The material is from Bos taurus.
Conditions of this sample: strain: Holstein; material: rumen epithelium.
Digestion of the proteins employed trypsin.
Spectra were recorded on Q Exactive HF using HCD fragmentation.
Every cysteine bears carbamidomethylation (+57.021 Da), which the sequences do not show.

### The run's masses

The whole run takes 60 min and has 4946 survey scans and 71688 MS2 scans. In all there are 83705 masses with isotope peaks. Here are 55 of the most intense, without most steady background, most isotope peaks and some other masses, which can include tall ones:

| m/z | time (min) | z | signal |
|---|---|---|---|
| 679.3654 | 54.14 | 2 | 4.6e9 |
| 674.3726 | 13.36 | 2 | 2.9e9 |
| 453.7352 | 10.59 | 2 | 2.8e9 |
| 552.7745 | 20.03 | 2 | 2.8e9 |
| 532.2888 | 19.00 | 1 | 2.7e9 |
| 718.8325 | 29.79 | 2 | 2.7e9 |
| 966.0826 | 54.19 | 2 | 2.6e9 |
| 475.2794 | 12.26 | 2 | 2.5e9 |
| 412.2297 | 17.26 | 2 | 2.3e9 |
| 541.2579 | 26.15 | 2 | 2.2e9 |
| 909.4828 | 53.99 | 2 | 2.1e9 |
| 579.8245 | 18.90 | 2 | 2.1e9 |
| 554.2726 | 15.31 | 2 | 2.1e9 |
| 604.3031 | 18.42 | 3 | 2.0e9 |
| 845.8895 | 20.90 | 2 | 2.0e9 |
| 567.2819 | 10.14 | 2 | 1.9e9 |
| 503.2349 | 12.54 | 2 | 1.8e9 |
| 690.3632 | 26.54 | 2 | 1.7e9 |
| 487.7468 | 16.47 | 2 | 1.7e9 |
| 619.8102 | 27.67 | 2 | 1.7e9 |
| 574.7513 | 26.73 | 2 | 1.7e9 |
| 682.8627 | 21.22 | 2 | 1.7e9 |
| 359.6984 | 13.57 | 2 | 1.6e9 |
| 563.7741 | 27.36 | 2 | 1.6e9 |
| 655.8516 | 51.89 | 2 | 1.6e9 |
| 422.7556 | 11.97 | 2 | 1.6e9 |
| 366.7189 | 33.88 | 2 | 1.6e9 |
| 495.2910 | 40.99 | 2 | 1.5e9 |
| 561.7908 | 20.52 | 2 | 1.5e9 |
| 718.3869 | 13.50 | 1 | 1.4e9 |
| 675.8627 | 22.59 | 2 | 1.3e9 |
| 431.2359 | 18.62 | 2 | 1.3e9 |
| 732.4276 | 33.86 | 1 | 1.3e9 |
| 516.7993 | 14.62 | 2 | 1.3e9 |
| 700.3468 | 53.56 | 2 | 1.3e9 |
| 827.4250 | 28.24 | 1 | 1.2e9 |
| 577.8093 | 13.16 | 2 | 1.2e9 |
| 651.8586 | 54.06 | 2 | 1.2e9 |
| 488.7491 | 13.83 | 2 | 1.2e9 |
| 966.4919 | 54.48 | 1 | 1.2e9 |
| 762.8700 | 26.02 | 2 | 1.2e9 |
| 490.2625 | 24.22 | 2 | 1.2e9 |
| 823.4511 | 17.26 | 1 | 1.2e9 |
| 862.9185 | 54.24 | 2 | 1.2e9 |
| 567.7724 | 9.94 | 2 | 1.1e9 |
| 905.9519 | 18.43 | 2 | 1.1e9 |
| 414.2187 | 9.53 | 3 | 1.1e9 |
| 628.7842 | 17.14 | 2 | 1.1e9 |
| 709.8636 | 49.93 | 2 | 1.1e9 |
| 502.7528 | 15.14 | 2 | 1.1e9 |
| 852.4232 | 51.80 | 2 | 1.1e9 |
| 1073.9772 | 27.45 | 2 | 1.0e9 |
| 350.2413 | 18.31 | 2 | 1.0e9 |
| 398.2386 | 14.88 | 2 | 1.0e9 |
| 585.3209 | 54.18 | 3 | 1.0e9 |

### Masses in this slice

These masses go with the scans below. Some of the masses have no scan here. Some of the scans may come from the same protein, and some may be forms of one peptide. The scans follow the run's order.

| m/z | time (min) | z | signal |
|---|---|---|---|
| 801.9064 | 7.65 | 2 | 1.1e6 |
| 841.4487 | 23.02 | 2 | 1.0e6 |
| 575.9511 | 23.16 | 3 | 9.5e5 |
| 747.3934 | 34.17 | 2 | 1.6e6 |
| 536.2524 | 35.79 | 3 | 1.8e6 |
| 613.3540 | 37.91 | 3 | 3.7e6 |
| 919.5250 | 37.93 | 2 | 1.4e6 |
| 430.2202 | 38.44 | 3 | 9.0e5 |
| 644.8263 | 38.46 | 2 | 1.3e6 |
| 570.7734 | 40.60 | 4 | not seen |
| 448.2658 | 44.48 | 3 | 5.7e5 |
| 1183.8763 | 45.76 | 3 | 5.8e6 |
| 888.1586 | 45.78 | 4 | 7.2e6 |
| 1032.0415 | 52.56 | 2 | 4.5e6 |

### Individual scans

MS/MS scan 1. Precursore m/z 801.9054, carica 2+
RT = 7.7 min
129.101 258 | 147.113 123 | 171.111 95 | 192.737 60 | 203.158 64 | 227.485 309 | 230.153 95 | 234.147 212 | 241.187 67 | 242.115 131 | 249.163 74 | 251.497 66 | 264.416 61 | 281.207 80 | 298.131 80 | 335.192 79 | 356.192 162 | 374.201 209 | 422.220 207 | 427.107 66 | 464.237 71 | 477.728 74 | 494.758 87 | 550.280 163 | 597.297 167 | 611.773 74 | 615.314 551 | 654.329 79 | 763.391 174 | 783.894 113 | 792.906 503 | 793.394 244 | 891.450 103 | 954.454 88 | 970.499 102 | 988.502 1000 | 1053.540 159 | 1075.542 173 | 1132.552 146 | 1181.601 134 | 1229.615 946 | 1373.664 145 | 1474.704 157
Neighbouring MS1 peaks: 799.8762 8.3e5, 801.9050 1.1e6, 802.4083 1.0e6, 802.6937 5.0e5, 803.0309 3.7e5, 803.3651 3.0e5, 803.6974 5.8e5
Ion assignments:
  129.101 y1-H2O
  147.113 y1
  230.153 b2
  234.147 y2
  242.115 internal-GSP
  335.192 y3
  356.192 b4-H2O
  374.201 b4
  422.220 y4
  477.728 b12²⁺
  494.758 y11²⁺
  550.280 y5
  597.297 b7-H2O
  615.314 b7
  763.391 y8
  792.906 precursor-H2O²⁺
  793.394 precursor-NH3²⁺
  891.450 y10
  954.454 b12
  970.499 y11-H2O
  988.502 y11
  1053.540 b13
  1075.542 y12
  1132.552 y13
  1181.601 b14
  1229.615 y14
  1373.664 y16
  1474.704 y17
Ranked matches:
#1 KTGSPGSPGAGGVQSTSK - secure
Protein: Dynein light intermediate chain (DYNC1LI2, A0AAA9TTF2)

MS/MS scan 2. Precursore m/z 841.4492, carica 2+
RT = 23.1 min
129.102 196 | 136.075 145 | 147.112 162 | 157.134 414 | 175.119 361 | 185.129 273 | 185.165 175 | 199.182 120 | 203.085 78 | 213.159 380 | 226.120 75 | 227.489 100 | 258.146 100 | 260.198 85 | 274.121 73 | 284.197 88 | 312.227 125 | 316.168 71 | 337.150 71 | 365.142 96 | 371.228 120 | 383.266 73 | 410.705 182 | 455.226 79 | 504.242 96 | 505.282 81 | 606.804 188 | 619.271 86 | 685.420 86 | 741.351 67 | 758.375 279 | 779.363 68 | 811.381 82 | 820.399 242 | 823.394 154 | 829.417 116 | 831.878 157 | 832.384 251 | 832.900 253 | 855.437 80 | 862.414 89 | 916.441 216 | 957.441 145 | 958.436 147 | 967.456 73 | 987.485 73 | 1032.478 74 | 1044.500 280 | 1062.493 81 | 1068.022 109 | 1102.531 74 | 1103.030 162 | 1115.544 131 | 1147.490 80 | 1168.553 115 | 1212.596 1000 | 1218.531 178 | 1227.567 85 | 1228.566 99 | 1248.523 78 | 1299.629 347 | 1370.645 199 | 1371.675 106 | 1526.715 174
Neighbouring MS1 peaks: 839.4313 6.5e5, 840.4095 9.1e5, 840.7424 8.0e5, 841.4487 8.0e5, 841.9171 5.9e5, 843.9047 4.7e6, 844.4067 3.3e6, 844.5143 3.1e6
Ion assignments:
  175.119 y1
  185.165 a2
  213.159 b2
  226.120 internal-PAG
  258.146 internal-VAS
  312.227 b3
  383.266 b4
  455.226 internal-PQATG
  606.804 y13²⁺
  741.351 y7-NH3
  758.375 y7
  829.417 y8
  916.441 y9
  987.485 y10
  1044.500 y11
  1115.544 y12
  1212.596 y13
  1299.629 y14
Ranked matches:
#1 LVVASPAGASAPQATGER - secure
Protein: A-kinase anchoring protein 13 (AKAP13, A0A3Q1MRE3)

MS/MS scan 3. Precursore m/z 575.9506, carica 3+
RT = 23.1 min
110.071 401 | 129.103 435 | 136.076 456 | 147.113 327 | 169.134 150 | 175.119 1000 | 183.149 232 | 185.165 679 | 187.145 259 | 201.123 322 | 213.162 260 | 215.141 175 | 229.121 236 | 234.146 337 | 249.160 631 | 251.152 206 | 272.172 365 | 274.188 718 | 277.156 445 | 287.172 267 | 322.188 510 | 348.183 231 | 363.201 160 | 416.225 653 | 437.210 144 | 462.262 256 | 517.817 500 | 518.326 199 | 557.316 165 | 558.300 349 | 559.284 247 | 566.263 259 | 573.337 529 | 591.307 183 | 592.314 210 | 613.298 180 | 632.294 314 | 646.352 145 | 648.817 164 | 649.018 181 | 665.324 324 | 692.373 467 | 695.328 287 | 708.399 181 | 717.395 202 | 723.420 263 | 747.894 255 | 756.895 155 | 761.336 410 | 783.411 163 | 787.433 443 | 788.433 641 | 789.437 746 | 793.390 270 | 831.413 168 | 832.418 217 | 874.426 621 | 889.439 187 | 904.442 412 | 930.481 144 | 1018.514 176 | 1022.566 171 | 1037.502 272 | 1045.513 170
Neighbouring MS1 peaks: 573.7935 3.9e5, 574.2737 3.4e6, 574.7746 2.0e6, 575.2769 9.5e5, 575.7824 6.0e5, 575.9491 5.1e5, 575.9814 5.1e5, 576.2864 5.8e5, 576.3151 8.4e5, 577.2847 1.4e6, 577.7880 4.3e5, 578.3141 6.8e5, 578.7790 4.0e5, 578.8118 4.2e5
Ion assignments:
  110.071 H immonium
  175.119 y1
  251.152 b2
  287.172 y5²⁺
  363.201 y3
  573.337 y5
  695.328 b6
  717.395 y7
  832.418 y8
Ranked matches:
#1 IHIDSEAQDGSPLTSR - probable
Protein: PDZ and LIM domain protein 4 (PDLIM4, Q3T005)

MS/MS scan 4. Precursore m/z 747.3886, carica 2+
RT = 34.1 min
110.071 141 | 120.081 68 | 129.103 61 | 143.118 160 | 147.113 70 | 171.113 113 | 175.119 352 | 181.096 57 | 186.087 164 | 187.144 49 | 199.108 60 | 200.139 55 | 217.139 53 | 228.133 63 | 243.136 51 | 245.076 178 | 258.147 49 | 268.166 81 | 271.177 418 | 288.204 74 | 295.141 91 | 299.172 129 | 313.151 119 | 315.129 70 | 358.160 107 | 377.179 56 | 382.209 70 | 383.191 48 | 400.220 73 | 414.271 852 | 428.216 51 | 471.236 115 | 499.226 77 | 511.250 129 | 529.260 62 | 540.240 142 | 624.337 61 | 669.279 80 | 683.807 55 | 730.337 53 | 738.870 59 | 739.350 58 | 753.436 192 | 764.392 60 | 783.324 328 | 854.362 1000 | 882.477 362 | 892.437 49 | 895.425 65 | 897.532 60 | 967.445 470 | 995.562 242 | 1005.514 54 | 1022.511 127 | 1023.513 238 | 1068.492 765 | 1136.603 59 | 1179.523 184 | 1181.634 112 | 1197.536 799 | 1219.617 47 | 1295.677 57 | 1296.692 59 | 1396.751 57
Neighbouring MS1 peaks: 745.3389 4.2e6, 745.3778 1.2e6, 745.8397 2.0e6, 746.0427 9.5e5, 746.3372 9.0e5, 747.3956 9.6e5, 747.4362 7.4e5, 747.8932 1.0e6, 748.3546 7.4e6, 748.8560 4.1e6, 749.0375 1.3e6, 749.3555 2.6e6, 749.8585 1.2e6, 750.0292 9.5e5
Ion assignments:
  110.071 H immonium
  171.113 a2
  175.119 y1
  181.096 b2-H2O
  199.108 b2
  271.177 y2-NH3
  288.204 y2
  295.141 b3-H2O
  313.151 b3
  471.236 a4
  499.226 b4
  753.436 y7
  882.477 y8
  995.562 y9
  1181.634 y10
  1295.677 y11
Ranked matches:
#1 PTNWIEGTHAVLR - probable
Protein: Nectin-1 (NECTIN1, A0AAA9SIV1)

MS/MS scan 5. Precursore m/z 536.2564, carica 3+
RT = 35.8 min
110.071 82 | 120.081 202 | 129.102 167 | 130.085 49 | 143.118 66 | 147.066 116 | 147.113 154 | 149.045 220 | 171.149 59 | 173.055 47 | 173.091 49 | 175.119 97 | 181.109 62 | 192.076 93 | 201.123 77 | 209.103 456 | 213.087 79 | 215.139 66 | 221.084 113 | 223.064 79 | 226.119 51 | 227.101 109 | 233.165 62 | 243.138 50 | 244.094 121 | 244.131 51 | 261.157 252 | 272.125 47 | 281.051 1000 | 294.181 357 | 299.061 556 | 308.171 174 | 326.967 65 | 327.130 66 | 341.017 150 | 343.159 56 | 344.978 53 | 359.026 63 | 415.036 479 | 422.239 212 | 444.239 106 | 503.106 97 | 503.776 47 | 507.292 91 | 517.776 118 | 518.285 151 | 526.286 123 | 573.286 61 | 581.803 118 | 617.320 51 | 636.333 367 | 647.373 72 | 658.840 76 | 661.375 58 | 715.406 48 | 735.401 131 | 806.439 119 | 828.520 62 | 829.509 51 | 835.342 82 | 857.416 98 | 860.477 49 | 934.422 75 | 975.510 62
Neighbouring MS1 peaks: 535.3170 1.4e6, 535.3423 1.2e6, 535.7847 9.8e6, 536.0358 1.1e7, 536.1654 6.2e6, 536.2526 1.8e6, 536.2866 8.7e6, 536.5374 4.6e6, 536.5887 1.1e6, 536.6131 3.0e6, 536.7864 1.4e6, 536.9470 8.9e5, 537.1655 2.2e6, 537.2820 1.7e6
Ion assignments:
  110.071 H immonium
  175.119 y1
  835.342 y6
  934.422 y7
Ranked matches:
#1 QSLACIVNYHMDR - uncertain
#2 QQSAQSQVSTTAENK - outside chance
More than one sequence is compatible with the scan.
Protein: Nectin-1 (NECTIN1, A0AAA9SIV1), if the peptide is right

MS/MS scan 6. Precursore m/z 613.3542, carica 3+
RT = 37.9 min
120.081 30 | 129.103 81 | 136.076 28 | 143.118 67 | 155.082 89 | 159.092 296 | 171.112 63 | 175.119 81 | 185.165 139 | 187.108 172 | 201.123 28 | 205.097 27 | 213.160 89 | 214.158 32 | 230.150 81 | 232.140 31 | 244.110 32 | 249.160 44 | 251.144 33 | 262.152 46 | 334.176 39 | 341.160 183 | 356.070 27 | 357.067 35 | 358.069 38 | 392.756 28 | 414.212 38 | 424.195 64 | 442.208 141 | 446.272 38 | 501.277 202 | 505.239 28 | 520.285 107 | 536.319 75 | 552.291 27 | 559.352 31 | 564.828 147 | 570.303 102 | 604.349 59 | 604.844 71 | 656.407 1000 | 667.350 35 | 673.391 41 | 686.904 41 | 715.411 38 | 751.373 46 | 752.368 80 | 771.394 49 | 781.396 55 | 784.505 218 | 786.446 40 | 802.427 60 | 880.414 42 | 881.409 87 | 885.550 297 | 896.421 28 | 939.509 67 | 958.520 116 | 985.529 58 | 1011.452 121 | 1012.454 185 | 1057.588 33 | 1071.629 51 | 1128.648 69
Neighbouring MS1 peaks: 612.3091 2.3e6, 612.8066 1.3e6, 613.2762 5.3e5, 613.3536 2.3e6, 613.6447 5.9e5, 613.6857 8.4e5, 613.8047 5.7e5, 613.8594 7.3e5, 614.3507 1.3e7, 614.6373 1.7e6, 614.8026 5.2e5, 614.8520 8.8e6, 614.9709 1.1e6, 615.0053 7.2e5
Ion assignments:
  143.118 a2
  171.112 b2
  175.119 y1
  251.144 y5²⁺
  262.152 y2
  501.277 y5
  715.411 y7
  786.446 y8
  939.509 b9
Ranked matches:
#1 GLEEKPTIALATIPAASR - probable
Protein: Forkhead box protein K1 (FOXK1, F1MP14)
Probable co-eluting peptide: GIVGVENVAELK, 2+, precursor 614.35. Ions: y6 673.391, y7 802.427, y9 958.520, y10 1057.588

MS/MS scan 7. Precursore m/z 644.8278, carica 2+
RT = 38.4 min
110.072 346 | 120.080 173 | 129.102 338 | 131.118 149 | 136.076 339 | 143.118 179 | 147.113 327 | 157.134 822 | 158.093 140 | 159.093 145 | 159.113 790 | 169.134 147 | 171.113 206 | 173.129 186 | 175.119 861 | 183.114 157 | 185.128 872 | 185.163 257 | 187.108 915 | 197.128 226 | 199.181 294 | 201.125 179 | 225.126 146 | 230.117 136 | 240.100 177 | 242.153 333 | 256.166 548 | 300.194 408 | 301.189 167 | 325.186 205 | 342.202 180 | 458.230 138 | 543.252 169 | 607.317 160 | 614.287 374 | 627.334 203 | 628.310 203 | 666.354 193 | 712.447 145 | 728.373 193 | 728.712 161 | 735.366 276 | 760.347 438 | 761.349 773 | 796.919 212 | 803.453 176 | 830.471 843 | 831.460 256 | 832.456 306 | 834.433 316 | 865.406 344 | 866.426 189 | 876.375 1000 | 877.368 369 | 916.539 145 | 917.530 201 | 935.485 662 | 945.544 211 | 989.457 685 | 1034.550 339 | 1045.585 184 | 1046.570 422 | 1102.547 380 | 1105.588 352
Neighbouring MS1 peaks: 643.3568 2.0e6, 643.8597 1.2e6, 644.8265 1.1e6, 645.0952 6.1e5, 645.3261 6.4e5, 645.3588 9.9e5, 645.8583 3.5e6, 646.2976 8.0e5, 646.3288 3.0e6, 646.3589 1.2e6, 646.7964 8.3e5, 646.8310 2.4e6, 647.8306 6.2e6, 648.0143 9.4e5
Ion assignments:
  110.072 H immonium
  120.080 F immonium
  158.093 y1-NH3
  159.113 a2
  175.119 y1
  187.108 b2
  300.194 b3
  342.202 internal-LLD
  543.252 y4
  614.287 y5
  761.349 y6
  876.375 y7
  989.457 y8
  1102.547 y9
Ranked matches:
#1 SVLLDFACAHR - secure
Protein: Leucyl-cystinyl aminopeptidase (LNPEP, A0A3Q1MG97)
Probable co-eluting peptide: AIAVTVQEMVTK, 2+, precursor 645.36. Ions: y1 147.113, b2 185.128, b3 256.166, y5 607.317, y6 735.366, y7 834.433, y8 935.485, y9 1034.550, y10 1105.588

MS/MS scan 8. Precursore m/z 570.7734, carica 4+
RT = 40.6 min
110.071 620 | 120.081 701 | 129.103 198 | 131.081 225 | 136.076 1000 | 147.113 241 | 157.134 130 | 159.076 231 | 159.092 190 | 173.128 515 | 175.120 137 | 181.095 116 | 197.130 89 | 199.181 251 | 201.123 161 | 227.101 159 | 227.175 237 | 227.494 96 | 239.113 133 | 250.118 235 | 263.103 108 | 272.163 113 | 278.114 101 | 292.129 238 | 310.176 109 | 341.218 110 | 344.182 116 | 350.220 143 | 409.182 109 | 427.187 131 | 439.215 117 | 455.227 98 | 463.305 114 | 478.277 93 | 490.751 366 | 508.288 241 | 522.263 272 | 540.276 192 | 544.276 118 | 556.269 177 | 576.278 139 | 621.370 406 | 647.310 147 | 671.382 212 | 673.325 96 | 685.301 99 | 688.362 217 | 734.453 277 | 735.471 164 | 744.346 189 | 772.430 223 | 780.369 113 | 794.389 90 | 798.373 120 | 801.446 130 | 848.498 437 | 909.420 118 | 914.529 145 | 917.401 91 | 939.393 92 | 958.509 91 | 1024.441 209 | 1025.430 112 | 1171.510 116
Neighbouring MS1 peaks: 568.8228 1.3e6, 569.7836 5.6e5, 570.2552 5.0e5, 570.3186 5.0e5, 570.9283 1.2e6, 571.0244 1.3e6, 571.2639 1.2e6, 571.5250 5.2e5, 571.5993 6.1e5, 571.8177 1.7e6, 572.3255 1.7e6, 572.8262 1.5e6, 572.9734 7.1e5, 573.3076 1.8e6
Ion assignments:
  110.071 H immonium
  120.081 F immonium
  129.103 y1-H2O
  136.076 Y immonium
  147.113 y1
  310.176 y2
  455.227 b8²⁺
  490.751 b9²⁺
  544.276 y4
  556.269 b10²⁺
  576.278 y10-H2O²⁺
  673.325 y5
  744.346 y6
Ranked matches:
#1 GNKPDFHLAMPAEQAESFYK - probable
Protein: D-aminoacyl-tRNA deacylase 1 (DTD1, Q2T9V8)

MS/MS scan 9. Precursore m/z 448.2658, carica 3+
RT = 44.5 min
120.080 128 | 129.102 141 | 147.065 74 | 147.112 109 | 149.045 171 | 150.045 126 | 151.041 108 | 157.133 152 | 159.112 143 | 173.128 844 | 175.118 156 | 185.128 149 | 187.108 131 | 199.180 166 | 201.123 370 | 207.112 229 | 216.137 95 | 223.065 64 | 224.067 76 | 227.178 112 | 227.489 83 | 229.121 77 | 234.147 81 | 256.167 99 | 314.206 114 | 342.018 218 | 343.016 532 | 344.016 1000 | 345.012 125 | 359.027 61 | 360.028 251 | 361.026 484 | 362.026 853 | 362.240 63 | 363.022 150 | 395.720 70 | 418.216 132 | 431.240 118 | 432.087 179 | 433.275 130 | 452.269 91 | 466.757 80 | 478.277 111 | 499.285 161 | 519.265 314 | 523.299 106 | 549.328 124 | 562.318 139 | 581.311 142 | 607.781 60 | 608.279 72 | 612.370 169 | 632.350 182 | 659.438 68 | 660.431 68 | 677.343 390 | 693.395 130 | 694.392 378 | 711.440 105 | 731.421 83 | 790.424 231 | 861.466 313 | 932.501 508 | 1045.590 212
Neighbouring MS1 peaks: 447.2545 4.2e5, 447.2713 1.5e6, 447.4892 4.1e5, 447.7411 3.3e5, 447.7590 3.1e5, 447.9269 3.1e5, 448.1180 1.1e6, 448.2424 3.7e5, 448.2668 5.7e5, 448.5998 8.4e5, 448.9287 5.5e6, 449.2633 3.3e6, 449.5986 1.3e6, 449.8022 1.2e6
Ion assignments:
  129.102 y1-H2O
  147.112 y1
  157.133 a2
  185.128 b2
  187.108 y2-NH3
  395.720 y7²⁺
  431.240 y8²⁺
  466.757 y9²⁺
  523.299 y10²⁺
  693.395 y6
  790.424 y7
  861.466 y8
  932.501 y9
  1045.590 y10
Ranked matches:
#1 LALIAAD[Dehydrated]YAVRGK - favoured
#2 KGDVVIVLTGWR - outside chance
More than one sequence is compatible with the scan.
Protein: Sacsin (SACS, A0A3Q1M820), if the peptide is right

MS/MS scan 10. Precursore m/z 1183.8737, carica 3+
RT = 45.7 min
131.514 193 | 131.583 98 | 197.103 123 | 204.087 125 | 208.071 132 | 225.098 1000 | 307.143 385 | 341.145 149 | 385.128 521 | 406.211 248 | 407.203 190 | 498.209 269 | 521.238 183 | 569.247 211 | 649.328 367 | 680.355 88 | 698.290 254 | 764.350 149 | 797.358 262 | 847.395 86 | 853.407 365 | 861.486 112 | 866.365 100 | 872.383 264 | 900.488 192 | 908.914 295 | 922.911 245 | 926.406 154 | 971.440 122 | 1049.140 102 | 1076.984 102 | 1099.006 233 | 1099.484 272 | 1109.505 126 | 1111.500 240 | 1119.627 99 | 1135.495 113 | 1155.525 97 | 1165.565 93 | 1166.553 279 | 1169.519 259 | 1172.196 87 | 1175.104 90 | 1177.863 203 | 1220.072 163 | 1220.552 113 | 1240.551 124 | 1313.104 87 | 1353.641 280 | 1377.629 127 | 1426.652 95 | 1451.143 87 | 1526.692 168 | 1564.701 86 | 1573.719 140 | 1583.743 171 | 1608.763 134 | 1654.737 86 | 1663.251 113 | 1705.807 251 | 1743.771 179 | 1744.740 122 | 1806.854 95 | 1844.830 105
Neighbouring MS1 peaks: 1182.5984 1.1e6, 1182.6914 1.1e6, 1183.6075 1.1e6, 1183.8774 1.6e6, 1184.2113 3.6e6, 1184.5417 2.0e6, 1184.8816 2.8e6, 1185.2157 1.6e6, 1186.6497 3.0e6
Ion assignments:
  197.103 a2
  225.098 b2
  307.143 y2
  385.128 b3
  406.211 y3
  498.209 b4
  521.238 y4
  569.247 b5
  649.328 y5
  698.290 b6
  764.350 y6
  797.358 b7
  853.407 y15²⁺
  866.365 b15²⁺
  922.911 b16²⁺
  926.406 b8
  971.440 b17²⁺
  1099.006 y19²⁺
  1111.500 y9
  1155.525 y20²⁺
  1169.519 b10
  1177.863 precursor-H2O³⁺
  1220.072 b22²⁺
  1240.551 b11
  1353.641 b12
  1426.652 y25²⁺
  1451.143 b26²⁺
  1526.692 y27²⁺
  1608.763 y14
  1654.737 y29-NH3²⁺
  1663.251 y29²⁺
  1705.807 y15
  1844.830 b16
Ranked matches:
#1 SHCIAEVEKDAIPENLPPLTADFAEDKDVCK, carrying a calcium ion in place of two protons (+37.947 Da) at an undetermined site - probable
Protein: Albumin (ALB, P02769)

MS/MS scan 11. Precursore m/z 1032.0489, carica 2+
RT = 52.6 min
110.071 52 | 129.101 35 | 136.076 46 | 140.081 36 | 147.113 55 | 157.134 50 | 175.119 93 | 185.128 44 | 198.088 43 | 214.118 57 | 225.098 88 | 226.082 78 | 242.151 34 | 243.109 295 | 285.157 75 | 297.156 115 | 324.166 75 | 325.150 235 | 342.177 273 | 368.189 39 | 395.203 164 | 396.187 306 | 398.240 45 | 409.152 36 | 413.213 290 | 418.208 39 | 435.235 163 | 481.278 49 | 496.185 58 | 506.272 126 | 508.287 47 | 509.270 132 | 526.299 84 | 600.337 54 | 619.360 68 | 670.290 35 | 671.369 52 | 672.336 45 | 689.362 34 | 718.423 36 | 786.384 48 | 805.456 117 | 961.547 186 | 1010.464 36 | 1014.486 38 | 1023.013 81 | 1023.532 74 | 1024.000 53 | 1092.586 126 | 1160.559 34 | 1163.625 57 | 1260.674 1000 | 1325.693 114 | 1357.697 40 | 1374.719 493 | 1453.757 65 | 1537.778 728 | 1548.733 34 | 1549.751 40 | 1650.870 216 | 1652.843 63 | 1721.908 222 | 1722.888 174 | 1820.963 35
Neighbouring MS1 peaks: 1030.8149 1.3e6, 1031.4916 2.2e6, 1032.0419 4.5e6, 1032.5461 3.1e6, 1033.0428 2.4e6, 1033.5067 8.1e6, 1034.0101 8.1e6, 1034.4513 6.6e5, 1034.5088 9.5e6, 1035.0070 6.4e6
Ion assignments:
  136.076 Y immonium
  157.134 internal-AI-CO
  175.119 y1
  185.128 internal-AI
  214.118 internal-NV
  225.098 b2-H2O
  226.082 b2-NH3
  243.109 b2
  285.157 internal-NVA
  324.166 b3-H2O
  325.150 b3-NH3
  342.177 b3
  395.203 b4-H2O
  396.187 b4-NH3
  398.240 internal-NVAI
  413.213 b4
  418.208 y3-NH3
  435.235 y3
  481.278 y9²⁺
  506.272 y4
  508.287 b5-H2O
  509.270 b5-NH3
  526.299 b5
  619.360 y5
  672.336 b6-NH3
  689.362 b6
  718.423 y6
  786.384 b7-NH3
  805.456 y7
  961.547 y9
  1023.532 precursor-NH3²⁺
  1092.586 y10
  1163.625 y11
  1260.674 y12
  1357.697 y13-NH3
  1374.719 y13
  1537.778 y14
  1650.870 y15
  1721.908 y16
  1820.963 y17
Ranked matches:
#1 QNVAIYNPAMGVSVLAPYR - probable
Protein: Nectin-1 (NECTIN1, A0AAA9SIV1)

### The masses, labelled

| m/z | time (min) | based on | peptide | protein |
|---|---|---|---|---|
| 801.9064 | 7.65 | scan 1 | KTGSPGSPGAGGVQSTSK | DYNC1LI2 |
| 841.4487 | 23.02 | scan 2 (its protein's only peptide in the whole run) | LVVASPAGASAPQATGER | AKAP13 (rests on one peptide) |
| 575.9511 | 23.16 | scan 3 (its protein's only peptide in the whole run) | IHIDSEAQDGSPLTSR | PDLIM4 (rests on one peptide) |
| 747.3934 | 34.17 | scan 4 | PTNWIEGTHAVLR | NECTIN1 |
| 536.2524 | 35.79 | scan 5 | QSLACIVNYHMDR (uncertain) | NECTIN1, if the peptide is right |
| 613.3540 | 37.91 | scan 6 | GLEEKPTIALATIPAASR | FOXK1 |
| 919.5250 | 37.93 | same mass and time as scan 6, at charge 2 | GLEEKPTIALATIPAASR | FOXK1 |
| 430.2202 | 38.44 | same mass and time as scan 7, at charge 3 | SVLLDFACAHR | LNPEP |
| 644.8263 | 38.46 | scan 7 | SVLLDFACAHR | LNPEP |
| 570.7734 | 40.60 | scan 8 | GNKPDFHLAMPAEQAESFYK | DTD1 |
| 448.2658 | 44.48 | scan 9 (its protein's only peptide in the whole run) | LALIAAD[Dehydrated]YAVRGK (uncertain) | SACS, if the peptide is right (rests on one peptide) |
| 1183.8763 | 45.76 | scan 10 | SHCIAEVEKDAIPENLPPLTADFAEDKDVCK with a calcium ion in place of two protons (+37.947 Da); the site is not settled | ALB |
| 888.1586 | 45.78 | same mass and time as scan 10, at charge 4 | SHCIAEVEKDAIPENLPPLTADFAEDKDVCK and a calcium ion in place of two protons (+37.947 Da), position not fixed by the fragments | ALB |
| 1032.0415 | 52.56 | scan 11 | QNVAIYNPAMGVSVLAPYR | NECTIN1 |

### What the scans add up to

- Scans 4 and 11: 2 peptides of Nectin-1 (NECTIN1, A0AAA9SIV1). These scans cover residues 76-94 and 146-158 of its 515 residues. Scan 5 may belong here too.